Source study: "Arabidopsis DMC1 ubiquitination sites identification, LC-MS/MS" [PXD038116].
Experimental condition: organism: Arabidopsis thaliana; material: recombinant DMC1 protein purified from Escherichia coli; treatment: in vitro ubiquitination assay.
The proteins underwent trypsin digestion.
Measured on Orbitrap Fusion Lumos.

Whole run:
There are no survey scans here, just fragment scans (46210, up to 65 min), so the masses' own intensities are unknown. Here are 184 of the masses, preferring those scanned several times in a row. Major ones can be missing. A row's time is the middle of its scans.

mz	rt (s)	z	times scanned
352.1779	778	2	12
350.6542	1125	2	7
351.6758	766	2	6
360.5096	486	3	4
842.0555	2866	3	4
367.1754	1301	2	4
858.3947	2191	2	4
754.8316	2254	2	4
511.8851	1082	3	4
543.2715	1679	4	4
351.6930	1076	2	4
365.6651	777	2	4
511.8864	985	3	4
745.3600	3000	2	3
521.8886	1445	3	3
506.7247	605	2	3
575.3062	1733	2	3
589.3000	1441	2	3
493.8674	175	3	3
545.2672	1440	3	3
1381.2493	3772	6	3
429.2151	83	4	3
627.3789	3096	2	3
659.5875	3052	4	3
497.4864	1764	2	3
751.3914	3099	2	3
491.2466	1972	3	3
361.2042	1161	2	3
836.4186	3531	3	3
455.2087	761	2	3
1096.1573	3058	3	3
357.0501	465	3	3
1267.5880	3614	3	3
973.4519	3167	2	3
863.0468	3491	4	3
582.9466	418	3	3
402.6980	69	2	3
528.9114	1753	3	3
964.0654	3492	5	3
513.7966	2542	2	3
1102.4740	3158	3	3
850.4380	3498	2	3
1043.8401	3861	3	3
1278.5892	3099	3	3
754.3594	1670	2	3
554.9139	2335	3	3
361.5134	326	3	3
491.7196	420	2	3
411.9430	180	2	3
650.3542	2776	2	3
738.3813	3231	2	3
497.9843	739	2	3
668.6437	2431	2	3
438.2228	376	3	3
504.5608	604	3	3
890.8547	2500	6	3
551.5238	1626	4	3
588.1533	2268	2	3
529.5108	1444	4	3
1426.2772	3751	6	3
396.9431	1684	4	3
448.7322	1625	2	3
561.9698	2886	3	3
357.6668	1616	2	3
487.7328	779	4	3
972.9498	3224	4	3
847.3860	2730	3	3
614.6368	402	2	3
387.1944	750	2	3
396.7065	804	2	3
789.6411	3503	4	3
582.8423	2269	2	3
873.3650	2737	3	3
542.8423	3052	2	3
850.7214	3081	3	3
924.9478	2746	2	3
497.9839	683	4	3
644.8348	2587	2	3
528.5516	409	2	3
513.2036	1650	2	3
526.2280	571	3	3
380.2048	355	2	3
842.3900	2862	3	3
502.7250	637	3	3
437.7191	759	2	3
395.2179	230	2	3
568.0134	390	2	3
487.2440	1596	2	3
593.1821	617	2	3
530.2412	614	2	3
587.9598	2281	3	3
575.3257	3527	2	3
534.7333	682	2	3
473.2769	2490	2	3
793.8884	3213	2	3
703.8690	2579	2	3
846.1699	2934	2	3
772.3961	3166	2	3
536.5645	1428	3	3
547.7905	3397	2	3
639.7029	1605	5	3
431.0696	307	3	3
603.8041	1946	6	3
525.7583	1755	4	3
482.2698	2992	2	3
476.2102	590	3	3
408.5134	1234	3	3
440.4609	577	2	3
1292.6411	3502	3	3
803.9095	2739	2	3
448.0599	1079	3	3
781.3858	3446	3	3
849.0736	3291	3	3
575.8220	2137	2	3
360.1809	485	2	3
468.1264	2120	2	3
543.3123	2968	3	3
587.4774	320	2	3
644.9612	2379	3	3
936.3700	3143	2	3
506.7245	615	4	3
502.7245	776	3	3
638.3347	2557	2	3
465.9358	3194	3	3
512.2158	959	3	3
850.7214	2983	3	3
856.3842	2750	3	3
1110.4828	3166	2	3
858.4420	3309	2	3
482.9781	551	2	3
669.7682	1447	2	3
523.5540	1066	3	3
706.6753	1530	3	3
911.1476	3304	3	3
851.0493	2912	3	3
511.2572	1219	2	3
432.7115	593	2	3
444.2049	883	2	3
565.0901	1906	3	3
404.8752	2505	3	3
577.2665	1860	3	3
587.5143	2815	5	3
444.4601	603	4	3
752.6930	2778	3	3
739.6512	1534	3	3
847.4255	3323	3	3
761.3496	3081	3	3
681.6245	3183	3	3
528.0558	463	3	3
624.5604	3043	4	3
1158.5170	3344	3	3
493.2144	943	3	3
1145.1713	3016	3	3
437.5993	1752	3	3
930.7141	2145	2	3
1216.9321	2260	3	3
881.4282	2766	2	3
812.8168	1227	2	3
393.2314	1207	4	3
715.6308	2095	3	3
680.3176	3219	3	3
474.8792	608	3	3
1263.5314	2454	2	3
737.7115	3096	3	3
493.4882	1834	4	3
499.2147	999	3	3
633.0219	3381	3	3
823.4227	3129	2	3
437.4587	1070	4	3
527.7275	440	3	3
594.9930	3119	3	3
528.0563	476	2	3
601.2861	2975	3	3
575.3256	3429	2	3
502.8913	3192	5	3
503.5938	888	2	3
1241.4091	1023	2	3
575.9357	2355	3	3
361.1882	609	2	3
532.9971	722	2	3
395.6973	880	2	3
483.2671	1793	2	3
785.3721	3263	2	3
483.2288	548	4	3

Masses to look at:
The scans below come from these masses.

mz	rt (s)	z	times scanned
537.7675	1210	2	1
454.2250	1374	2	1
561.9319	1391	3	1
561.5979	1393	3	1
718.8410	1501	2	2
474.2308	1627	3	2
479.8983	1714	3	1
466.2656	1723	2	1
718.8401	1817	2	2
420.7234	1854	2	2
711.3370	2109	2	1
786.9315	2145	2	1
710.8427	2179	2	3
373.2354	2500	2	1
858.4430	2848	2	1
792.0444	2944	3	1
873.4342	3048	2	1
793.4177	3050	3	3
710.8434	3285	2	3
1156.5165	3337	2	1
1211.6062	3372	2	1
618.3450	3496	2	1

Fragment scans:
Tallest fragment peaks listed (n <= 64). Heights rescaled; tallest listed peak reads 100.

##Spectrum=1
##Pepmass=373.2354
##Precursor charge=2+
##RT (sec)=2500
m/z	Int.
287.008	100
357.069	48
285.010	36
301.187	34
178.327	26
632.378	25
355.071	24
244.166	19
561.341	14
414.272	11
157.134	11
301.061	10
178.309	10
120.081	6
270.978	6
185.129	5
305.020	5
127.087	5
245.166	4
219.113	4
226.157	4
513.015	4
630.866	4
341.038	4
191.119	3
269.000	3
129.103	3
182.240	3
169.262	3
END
Ions assigned:
y2	244.166
y3	301.187
y4	414.272
y5	561.341
y6	632.378
b2	185.129
y1-H2O	129.103
y2-H2O	226.157
a2	157.134
immonium F	120.081
Rank 1: IAFLGPK
Estimated probability: 0.99

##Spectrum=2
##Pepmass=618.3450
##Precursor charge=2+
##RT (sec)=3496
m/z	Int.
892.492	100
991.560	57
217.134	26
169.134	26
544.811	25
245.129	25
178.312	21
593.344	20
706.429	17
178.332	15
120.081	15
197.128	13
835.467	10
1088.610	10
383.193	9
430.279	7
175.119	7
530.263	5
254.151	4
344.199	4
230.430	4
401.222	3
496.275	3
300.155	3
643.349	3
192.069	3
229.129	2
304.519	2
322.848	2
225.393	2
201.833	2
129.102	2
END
Ions assigned:
y1	175.119
y4	430.279
y5	593.344
y6	706.429
y7	835.467
y8	892.492
y9	991.560
y10	1088.610
y10(2+)	544.811
b2	245.129
b3	344.199
b4	401.222
b5	530.263
b6	643.349
y2-NH3	229.129
a2	217.134
int. PV-CO	169.134
int. PV	197.128
int. PVG	254.151
int. GEI	300.155
int. PVGE	383.193
int. PVGEI	496.275
immonium F	120.081
Rank 1: FPVGEIYALAR
Estimated probability: 0.99

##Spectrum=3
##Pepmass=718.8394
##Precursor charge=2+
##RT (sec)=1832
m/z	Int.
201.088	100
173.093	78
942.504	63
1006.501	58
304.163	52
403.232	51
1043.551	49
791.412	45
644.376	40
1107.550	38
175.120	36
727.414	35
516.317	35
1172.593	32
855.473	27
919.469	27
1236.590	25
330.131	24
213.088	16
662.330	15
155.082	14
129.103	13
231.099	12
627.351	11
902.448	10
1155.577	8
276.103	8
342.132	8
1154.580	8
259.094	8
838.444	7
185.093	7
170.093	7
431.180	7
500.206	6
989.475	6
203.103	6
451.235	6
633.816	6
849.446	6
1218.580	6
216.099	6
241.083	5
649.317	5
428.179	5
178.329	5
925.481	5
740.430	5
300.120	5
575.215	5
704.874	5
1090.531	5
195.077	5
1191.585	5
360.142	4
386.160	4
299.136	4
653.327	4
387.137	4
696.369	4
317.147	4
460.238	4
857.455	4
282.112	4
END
Ions assigned:
y1	175.120
y2	304.163
y3	403.232
y4	516.317
y5	644.376
y6	791.412
y7	919.469
y7(2+)	460.238
y8	1006.501
y9	1107.550
y10	1236.590
b2	201.088
b3	330.131
b4	431.180
y5-NH3	627.351
y6-CH4SO	727.414
y7-CH4SO	855.473
y7-NH3	902.448
y7-H2O(2+)	451.235
y8-CH4SO	942.504
y8-NH3	989.475
y9-CH4SO	1043.551
y9-NH3	1090.531
y10-CH4SO	1172.593
y10-H2O	1218.580
b5-H2O	500.206
a2	173.093
int. ET-CO	203.103
int. ET-H2O	213.088
int. SQ	216.099
int. ET	231.099
int. EE-H2O	241.083
int. EE	259.094
int. QM(+15.99)	276.103
int. TSQ-H2O	299.136
int. TSQ	317.147
int. EET-H2O	342.132
int. EET	360.142
Rank 1: AEETSQM(+15.99)QLVER
Estimated probability: 0.99

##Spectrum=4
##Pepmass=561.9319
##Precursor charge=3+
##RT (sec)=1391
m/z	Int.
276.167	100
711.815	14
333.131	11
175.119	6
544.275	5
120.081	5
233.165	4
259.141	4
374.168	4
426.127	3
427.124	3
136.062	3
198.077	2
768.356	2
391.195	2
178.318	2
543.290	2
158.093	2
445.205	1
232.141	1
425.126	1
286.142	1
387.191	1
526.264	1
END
Ions assigned:
y1	175.119
y2	276.167
y12(2+)	711.815
y13(2+)	768.356
y1-NH3	158.093
y2-NH3	259.141
b4-NH3	445.205
a2	233.165
immonium F	120.081
Rank 1: FISNRPC(+71.04)ASC(+71.04)EGTR picked at isotope +1
Estimated probability: 0.75

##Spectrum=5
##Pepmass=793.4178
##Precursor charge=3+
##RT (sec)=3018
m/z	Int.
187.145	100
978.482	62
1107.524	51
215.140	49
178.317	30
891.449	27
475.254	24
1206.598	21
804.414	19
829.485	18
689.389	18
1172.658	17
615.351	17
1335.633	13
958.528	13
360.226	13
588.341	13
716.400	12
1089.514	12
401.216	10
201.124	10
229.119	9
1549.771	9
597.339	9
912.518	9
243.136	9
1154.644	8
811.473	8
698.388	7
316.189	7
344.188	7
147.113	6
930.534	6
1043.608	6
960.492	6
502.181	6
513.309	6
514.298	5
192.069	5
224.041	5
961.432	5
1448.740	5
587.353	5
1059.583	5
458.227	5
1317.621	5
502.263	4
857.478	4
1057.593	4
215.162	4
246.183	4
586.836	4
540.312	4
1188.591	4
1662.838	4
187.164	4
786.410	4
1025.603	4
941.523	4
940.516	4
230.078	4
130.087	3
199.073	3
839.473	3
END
Ions assigned: nothing assigned
Rank 1: unknown

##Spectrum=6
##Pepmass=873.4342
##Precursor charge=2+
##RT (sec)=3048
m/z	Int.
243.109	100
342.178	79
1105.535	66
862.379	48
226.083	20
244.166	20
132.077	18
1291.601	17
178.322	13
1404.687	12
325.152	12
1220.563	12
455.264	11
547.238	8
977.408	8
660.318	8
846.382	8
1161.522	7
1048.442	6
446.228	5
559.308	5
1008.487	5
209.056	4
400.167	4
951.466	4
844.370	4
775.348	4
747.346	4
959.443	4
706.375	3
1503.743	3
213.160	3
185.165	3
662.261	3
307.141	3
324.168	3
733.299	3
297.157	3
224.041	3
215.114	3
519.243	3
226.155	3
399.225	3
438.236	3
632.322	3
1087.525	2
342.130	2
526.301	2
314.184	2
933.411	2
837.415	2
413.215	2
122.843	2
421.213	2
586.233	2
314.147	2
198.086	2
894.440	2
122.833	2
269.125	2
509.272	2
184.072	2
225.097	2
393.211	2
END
Ions assigned:
y2	244.166
y4	446.228
y5	559.308
y6	706.375
y7	837.415
y8	894.440
y9	951.466
y10	1008.487
y11	1105.535
y12	1220.563
y13	1291.601
y14	1404.687
y15	1503.743
b2	243.109
b3	342.178
b4	455.264
b5	526.301
y2-H2O	226.155
y11-H2O	1087.525
b2-H2O	225.097
b2-NH3	226.083
b3-H2O	324.168
b3-NH3	325.152
b4-NH3	438.236
b5-NH3	509.272
a2	215.114
a3	314.184
int. VI-CO	185.165
int. VI	213.160
int. PGGG	269.125
int. VIAD	399.225
int. PGGGM	400.167
int. PGGGMF	547.238
Rank 1: NQVIADPGGGMFISDPK
Estimated probability: 0.99

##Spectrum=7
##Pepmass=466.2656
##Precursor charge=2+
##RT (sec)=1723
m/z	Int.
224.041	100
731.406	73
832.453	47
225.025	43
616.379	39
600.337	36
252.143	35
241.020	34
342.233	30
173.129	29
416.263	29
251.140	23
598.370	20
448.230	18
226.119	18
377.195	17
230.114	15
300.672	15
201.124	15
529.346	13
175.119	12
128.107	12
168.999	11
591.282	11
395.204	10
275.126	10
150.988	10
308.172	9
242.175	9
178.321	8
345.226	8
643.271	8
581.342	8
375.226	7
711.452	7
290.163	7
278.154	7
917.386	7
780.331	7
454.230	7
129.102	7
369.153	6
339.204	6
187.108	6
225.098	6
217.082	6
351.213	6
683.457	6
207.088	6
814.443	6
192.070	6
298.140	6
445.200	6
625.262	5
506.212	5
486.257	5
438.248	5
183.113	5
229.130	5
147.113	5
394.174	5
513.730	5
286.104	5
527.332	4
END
Ions assigned:
y1	175.119
y3	345.226
y4	416.263
y5	529.346
y6	616.379
y7	731.406
y8	832.453
b2	201.124
y2-NH3	229.130
y6-H2O	598.370
y8-H2O	814.443
b2-H2O	183.113
b3-H2O	298.140
a2	173.129
Rank 1: VTDSLAVAR
Estimated probability: 0.99

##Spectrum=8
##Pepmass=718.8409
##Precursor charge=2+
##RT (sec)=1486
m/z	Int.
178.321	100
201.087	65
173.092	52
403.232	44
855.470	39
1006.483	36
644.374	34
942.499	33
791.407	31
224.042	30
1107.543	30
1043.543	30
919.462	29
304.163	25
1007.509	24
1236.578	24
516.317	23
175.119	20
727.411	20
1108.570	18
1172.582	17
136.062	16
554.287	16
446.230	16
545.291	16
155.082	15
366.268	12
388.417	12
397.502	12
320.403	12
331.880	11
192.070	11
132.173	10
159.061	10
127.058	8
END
Same precursor as scan 3, but 6 min earlier. Recurring here: that scan's y3, y4, y5, y6, y7, y8, y9 and y10.
Ions assigned:
y1	175.119
y2	304.163
y3	403.232
y4	516.317
y5	644.374
y6	791.407
y7	919.462
y8	1006.483
y9	1107.543
y9(2+)	554.287
y10	1236.578
b2	201.087
y6-CH4SO	727.411
y7-CH4SO	855.470
y8-CH4SO	942.499
y9-CH4SO	1043.543
a2	173.092
Rank 1: AEETSQM(+15.99)QLVER
Estimated probability: 0.99

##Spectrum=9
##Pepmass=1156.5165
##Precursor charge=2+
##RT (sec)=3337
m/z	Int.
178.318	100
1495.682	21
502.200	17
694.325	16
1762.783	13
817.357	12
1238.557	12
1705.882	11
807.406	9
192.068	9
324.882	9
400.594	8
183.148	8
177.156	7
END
Ions assigned:
y6	694.325
y7	807.406
y10	1238.557
y13	1495.682
b7	817.357
Rank 1: (-17.03)-QTYC(+71.04)GPIGAEYMHITSTEEK
Estimated probability: 0.60

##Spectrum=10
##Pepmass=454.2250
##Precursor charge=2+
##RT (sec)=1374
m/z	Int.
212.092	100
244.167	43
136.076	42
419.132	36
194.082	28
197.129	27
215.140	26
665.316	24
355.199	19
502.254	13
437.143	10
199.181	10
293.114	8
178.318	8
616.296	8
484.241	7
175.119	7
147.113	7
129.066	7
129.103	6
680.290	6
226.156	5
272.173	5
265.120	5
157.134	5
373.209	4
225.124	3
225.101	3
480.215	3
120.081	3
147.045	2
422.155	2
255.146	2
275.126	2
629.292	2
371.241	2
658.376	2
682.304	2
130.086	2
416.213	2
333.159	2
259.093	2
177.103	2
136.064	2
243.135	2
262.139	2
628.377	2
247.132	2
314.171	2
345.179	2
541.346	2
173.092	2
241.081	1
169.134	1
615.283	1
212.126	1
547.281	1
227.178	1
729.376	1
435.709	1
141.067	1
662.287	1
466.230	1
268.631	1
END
Ions assigned:
y1	147.113
y2	244.167
y3	373.209
y4	502.254
y5	665.316
y5(2+)	333.159
b2	243.135
y1-H2O	129.103
y1-NH3	130.086
y2-H2O	226.156
y3-H2O	355.199
y4-H2O	484.241
b2-H2O	225.124
a2	215.140
int. YEE	422.155
immonium Y	136.076
Rank 1: EIYEEPK
Estimated probability: 0.98

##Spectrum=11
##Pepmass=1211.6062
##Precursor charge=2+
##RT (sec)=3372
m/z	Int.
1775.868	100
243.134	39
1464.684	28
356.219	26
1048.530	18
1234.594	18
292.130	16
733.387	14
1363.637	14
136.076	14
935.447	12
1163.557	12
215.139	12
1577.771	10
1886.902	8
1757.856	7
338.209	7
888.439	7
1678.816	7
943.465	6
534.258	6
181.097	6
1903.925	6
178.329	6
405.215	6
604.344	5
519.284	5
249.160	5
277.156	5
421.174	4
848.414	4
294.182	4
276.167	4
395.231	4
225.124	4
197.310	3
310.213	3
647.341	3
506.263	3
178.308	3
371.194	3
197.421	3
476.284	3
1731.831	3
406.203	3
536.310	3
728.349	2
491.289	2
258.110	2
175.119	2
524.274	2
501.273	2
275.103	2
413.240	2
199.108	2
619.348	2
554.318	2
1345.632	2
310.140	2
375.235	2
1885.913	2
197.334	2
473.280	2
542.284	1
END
Ions assigned:
y1	175.119
y2	276.167
y3	375.235
y4	476.284
y5	604.344
y6	733.387
y7	848.414
y8	935.447
y9	1048.530
y10	1163.557
y11	1234.594
y12	1363.637
y13	1464.684
y14	1577.771
y15	1678.816
y16	1775.868
y16(2+)	888.439
y17	1903.925
b2	243.134
b3	356.219
b4	519.284
b5	647.341
y12-H2O	1345.632
y16-H2O	1757.856
y17-H2O	1885.913
y17-NH3	1886.902
y17-H2O(2+)	943.465
b2-H2O	225.124
b3-H2O	338.209
b4-H2O	501.273
a2	215.139
a4	491.289
a5	619.348
int. PT-H2O	181.097
int. PT	199.108
int. IY-CO	249.160
int. EQ	258.110
int. IY	277.156
int. YQ	292.130
int. IYQ	405.215
int. PTLT	413.240
int. PTLTE	542.284
immonium Y	136.076
Rank 1: ELIYQPTLTEADLSDEQTVTR
Estimated probability: 0.99

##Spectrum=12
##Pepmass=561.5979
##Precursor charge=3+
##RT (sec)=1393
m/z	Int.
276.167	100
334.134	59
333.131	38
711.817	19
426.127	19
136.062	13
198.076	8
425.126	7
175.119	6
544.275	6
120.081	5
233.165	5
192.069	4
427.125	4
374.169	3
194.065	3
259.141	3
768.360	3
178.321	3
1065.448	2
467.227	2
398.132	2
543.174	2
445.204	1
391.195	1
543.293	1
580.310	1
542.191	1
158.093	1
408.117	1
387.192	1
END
Ions assigned:
y1	175.119
y2	276.167
y9	1065.448
y12(2+)	711.817
y13(2+)	768.360
y1-NH3	158.093
y2-NH3	259.141
a2	233.165
immonium F	120.081
Rank 1: FISNRPC(+71.04)ASC(+71.04)EGTR
Estimated probability: 0.90

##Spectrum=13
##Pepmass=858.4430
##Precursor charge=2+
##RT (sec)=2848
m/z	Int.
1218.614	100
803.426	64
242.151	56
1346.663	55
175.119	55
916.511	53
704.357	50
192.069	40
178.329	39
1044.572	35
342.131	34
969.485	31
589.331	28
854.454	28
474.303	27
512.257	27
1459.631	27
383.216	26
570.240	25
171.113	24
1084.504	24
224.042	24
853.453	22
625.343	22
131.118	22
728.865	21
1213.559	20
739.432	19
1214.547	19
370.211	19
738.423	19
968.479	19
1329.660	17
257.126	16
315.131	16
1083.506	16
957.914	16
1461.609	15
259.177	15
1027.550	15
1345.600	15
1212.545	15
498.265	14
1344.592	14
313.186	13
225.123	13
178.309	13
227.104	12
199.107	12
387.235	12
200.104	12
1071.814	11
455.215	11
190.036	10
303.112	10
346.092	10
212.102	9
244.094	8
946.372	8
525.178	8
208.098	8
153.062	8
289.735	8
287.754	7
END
Ions assigned:
y1	175.119
y4	474.303
y5	589.331
y6	704.357
y7	803.426
y8	916.511
y9	1044.572
y10	1218.614
y11	1346.663
b2	171.113
b3	242.151
b4	370.211
b5	498.265
y9-NH3	1027.550
y12-H2O(2+)	728.865
int. AQ	200.104
int. QQ	257.126
int. QC(+71.04)	303.112
Rank 1: LGAQQC(+71.04)QLVDDSLVR
Estimated probability: 0.99

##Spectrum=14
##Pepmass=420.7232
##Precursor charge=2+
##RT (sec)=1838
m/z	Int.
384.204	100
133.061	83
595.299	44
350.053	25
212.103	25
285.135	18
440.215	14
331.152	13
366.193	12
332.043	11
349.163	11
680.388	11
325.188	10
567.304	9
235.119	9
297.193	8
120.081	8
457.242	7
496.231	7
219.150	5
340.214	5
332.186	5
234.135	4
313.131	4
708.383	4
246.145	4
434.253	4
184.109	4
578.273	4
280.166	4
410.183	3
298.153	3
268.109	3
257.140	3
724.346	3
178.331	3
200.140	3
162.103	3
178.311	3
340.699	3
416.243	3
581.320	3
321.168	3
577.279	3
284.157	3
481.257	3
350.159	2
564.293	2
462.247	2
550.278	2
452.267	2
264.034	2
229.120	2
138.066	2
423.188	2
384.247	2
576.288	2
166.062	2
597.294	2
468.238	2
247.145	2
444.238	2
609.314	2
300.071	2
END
Ions assigned:
y1	133.061
y2	246.145
y4	457.242
b2	247.145
b3	384.204
b4	481.257
b5	595.299
b5(2+)	298.153
b6	708.383
y2-NH3	229.120
y4-NH3	440.215
y6-NH3	724.346
b3-H2O	366.193
b5-NH3	578.273
a2	219.150
a5	567.304
a6	680.388
int. PN-CO	184.109
int. PN	212.103
int. HP	235.119
int. FH-CO	257.140
int. FH	285.135
int. PNI	325.188
int. HPN	349.163
int. HPNI	462.247
int. FHPN	496.231
immonium F	120.081
Rank 1: VFHPNIN
Estimated probability: 0.90

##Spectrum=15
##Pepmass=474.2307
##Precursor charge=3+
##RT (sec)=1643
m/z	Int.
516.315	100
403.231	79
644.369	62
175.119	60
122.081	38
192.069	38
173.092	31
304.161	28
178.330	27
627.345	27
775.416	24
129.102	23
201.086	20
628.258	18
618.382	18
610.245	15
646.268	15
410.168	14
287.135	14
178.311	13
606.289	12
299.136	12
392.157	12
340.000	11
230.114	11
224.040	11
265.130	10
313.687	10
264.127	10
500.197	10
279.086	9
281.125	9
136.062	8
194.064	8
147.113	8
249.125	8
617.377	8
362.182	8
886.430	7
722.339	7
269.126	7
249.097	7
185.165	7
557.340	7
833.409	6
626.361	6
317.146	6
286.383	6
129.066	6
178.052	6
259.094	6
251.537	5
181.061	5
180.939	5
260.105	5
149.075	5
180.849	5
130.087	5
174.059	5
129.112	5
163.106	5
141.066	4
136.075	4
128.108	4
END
Against scan 3, this peptide measures about 15.99 Da lighter. Shared peaks include scan 3's b2, y1, y2, y3, y4 and y5. Moved by the same mass: that scan's y6 to 775.416.
Ions assigned:
y1	175.119
y2	304.161
y3	403.231
y4	516.315
y5	644.369
y6	775.416
b2	201.086
b6	646.268
y2-NH3	287.135
y5-H2O	626.361
y5-NH3	627.345
y5-H2O(2+)	313.687
b5-H2O	500.197
b6-H2O	628.258
a2	173.092
int. EE	259.094
int. QM	260.105
int. TSQ-H2O	299.136
int. TSQ	317.146
Rank 1: AEETSQMQLVER
Estimated probability: 0.99

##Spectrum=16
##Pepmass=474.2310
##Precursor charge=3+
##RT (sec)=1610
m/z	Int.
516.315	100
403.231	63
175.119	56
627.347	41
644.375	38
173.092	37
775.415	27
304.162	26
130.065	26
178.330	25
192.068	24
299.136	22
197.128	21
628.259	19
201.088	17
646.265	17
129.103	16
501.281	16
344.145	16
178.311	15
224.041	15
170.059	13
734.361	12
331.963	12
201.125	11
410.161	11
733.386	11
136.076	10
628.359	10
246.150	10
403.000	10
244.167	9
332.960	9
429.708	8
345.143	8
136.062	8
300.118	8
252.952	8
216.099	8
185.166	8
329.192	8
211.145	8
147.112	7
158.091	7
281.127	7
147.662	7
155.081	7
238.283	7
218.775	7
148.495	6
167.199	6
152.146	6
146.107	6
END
The same precursor as scan 15. The peaks in common include scan 15's b2, b6, y1, y2, y3, y4, y5 and y6.
Ions assigned:
y1	175.119
y2	304.162
y3	403.231
y4	516.315
y5	644.375
y6	775.415
b2	201.088
b6	646.265
y1-NH3	158.091
y5-NH3	627.347
b6-H2O	628.259
a2	173.092
int. SQ	216.099
Rank 1: AEETSQMQLVER
Estimated probability: 0.99

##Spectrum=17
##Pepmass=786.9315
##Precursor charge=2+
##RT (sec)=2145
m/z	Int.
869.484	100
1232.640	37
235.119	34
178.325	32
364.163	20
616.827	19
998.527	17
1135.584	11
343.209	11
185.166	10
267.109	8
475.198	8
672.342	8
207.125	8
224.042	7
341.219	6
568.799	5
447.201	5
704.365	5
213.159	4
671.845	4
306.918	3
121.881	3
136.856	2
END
Ions assigned:
y3	343.209
y9	869.484
y10	998.527
y11	1135.584
y12	1232.640
y12(2+)	616.827
b2	213.159
b3	341.219
y13-H2O(2+)	671.845
y13-NH3(2+)	672.342
a2	185.166
int. PH-CO	207.125
int. PH	235.119
int. HE	267.109
int. PHE	364.163
Rank 1: LVQPHEPGATTVPAR
Estimated probability: 0.90

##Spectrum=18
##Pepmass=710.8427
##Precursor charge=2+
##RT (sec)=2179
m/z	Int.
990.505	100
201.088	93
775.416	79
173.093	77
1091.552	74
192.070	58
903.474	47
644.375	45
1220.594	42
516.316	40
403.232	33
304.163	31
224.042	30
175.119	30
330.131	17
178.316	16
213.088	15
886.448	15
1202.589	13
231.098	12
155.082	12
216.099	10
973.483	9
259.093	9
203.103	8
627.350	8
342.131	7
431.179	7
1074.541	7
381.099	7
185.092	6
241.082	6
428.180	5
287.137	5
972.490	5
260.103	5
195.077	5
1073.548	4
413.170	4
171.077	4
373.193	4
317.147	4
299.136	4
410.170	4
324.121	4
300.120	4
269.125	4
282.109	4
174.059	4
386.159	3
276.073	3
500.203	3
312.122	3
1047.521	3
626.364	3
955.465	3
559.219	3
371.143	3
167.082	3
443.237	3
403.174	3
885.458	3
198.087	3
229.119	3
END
The same neutral mass as scan 16, in a different charge state, but 9 min later. The peaks in common include scan 16's b2, y1, y2, y3, y4, y5 and y6.
Ions assigned:
y1	175.119
y2	304.163
y3	403.232
y4	516.316
y5	644.375
y6	775.416
y7	903.474
y8	990.505
y9	1091.552
y10	1220.594
b2	201.088
b3	330.131
b4	431.179
y2-NH3	287.137
y5-H2O	626.364
y5-NH3	627.350
y7-H2O	885.458
y7-NH3	886.448
y7-H2O(2+)	443.237
y8-H2O	972.490
y8-NH3	973.483
y9-H2O	1073.548
y10-H2O	1202.589
b3-H2O	312.122
b4-H2O	413.170
b5-H2O	500.203
a2	173.093
int. SQ-H2O	198.087
int. ET-CO	203.103
int. ET-H2O	213.088
int. SQ	216.099
int. VE	229.119
int. ET	231.098
int. EE-H2O	241.082
int. EE	259.093
int. TSQ-H2O	299.136
int. TSQ	317.147
int. MQL	373.193
Rank 1: AEETSQMQLVER
Estimated probability: 0.99

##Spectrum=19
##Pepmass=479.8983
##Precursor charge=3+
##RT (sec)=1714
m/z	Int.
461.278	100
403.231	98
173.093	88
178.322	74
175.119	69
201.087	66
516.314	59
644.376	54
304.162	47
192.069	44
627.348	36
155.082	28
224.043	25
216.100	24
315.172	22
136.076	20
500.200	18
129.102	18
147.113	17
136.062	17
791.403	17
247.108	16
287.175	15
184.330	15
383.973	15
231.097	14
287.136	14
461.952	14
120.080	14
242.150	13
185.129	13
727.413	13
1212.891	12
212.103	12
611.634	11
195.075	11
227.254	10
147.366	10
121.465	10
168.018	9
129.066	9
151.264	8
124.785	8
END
Ions assigned:
y1	175.119
y2	304.162
y3	403.231
y4	516.314
y5	644.376
y6	791.403
b2	201.087
y2-NH3	287.136
y5-NH3	627.348
y6-CH4SO	727.413
b5-H2O	500.200
a2	173.093
int. SQ	216.100
int. ET	231.097
int. QL	242.150
Rank 1: AEETSQM(+15.99)QLVER picked at isotope +1
Estimated probability: 0.99

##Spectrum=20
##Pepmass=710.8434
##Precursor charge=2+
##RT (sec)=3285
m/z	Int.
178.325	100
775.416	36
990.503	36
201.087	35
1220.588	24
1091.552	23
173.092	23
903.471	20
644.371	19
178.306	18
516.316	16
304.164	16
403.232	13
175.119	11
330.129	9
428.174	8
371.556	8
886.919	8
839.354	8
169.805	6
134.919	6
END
Same neutral mass as scan 16, in a different charge state, but 28 min later. Recurring here: scan 16's b2, y1, y2, y3, y4, y5 and y6.
Ions assigned:
y1	175.119
y2	304.164
y3	403.232
y4	516.316
y5	644.371
y6	775.416
y7	903.471
y8	990.503
y9	1091.552
y10	1220.588
b2	201.087
b3	330.129
a2	173.092
Rank 1: AEETSQMQLVER
Estimated probability: 0.99

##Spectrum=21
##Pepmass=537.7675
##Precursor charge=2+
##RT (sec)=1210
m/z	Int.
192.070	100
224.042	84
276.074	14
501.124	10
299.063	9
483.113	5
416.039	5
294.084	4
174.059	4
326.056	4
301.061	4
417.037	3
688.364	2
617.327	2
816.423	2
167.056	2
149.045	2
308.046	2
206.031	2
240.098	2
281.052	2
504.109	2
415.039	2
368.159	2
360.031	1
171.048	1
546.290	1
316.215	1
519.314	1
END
Ions assigned:
y4	546.290
y5	617.327
y6	688.364
y7	816.423
b2-H2O	240.098
b3-H2O	368.159
Rank 1: EQQAAEELR picked at isotope +1
Estimated probability: 0.90

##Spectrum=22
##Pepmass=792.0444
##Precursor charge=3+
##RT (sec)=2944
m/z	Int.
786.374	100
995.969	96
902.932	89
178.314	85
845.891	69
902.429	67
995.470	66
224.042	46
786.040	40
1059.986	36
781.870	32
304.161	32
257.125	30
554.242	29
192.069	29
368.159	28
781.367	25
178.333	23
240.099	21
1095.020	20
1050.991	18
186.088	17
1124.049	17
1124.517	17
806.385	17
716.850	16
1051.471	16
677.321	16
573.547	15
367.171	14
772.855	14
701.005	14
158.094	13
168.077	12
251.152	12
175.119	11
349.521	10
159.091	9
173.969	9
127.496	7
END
Ions assigned:
y1	175.119
y2	304.161
y5	677.321
y11(2+)	716.850
y12(2+)	781.367
y13(2+)	845.891
y14(2+)	902.429
y15(2+)	995.470
y17(2+)	1095.020
b2	186.088
b3	257.125
y12-NH3(2+)	772.855
y16-NH3(2+)	1050.991
b2-H2O	168.077
b3-NH3	240.099
b4-H2O	367.171
b4-NH3	368.159
b5-NH3	554.242
a2	158.094
p-H2O(3+)	786.040
p-NH3(3+)	786.374
immonium W	159.091
y12(2+) isotope	781.870
y14(2+) isotope	902.932
y15(2+) isotope	995.969
Rank 1: QGAQWLEENREQVEMIEER
Estimated probability: 0.99

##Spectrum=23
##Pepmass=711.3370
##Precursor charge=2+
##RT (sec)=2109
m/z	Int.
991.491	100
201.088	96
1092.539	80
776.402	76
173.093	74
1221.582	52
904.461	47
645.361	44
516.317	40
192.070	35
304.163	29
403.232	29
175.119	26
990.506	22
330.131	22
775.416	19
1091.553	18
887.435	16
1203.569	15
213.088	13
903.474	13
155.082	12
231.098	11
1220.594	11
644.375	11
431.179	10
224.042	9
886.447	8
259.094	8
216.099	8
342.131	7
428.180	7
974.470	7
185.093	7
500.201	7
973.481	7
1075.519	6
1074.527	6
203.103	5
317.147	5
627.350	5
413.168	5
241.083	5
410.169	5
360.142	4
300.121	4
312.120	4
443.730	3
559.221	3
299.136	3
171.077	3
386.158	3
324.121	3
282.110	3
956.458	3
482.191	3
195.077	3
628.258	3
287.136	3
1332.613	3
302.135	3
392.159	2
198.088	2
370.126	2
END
Relative to scan 20, this peptide measures about 0.99 Da heavier. Recurring here: scan 20's b2, b3, y1, y2, y3 and y4. Shifted by that mass: scan 20's y5 to 645.361, y6 to 776.402, y7 to 904.461, y8 to 991.491, y9 to 1092.539.
Ions assigned:
y1	175.119
y2	304.163
y3	403.232
y4	516.317
y5	645.361
y6	776.402
y7	904.461
y8	991.491
y9	1092.539
y10	1221.582
b2	201.088
b3	330.131
b4	431.179
y2-NH3	287.136
y5-H2O	627.350
y7-H2O	886.447
y7-NH3	887.435
y7-H2O(2+)	443.730
y8-H2O	973.481
y8-NH3	974.470
y9-H2O	1074.527
y9-NH3	1075.519
y10-H2O	1203.569
y11-H2O	1332.613
b3-H2O	312.120
b4-H2O	413.168
b5-H2O	500.201
b6-H2O	628.258
a2	173.093
a3	302.135
int. SQ-H2O	198.088
int. ET-CO	203.103
int. ET-H2O	213.088
int. SQ	216.099
int. ET	231.098
int. EE-H2O	241.083
int. EE	259.094
int. TSQ-H2O	299.136
int. TSQ	317.147
int. EET-H2O	342.131
int. EET	360.142
Rank 1: AEETSQMQ(+0.98)LVER
Estimated probability: 0.98

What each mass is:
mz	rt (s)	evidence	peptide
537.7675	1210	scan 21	EQQAAEELR picked at isotope +1
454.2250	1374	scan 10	EIYEEPK
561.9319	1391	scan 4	FISNRPC(+71.04)ASC(+71.04)EGTR picked at isotope +1 (uncertain)
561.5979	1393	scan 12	FISNRPC(+71.04)ASC(+71.04)EGTR
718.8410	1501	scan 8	AEETSQM(+15.99)QLVER
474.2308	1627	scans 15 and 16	AEETSQMQLVER
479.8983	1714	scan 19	AEETSQM(+15.99)QLVER picked at isotope +1
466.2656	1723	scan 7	VTDSLAVAR
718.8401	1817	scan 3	AEETSQM(+15.99)QLVER
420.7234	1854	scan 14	VFHPNIN
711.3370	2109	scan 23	AEETSQMQ(+0.98)LVER
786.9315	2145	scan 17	LVQPHEPGATTVPAR
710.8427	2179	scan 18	AEETSQMQLVER
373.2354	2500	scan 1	IAFLGPK
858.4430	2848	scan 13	LGAQQC(+71.04)QLVDDSLVR
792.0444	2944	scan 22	QGAQWLEENREQVEMIEER
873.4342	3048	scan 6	NQVIADPGGGMFISDPK
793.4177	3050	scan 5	unlabelled
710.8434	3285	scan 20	AEETSQMQLVER
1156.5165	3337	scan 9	(-17.03)-QTYC(+71.04)GPIGAEYMHITSTEEK (uncertain)
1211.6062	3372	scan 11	ELIYQPTLTEADLSDEQTVTR
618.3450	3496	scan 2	FPVGEIYALAR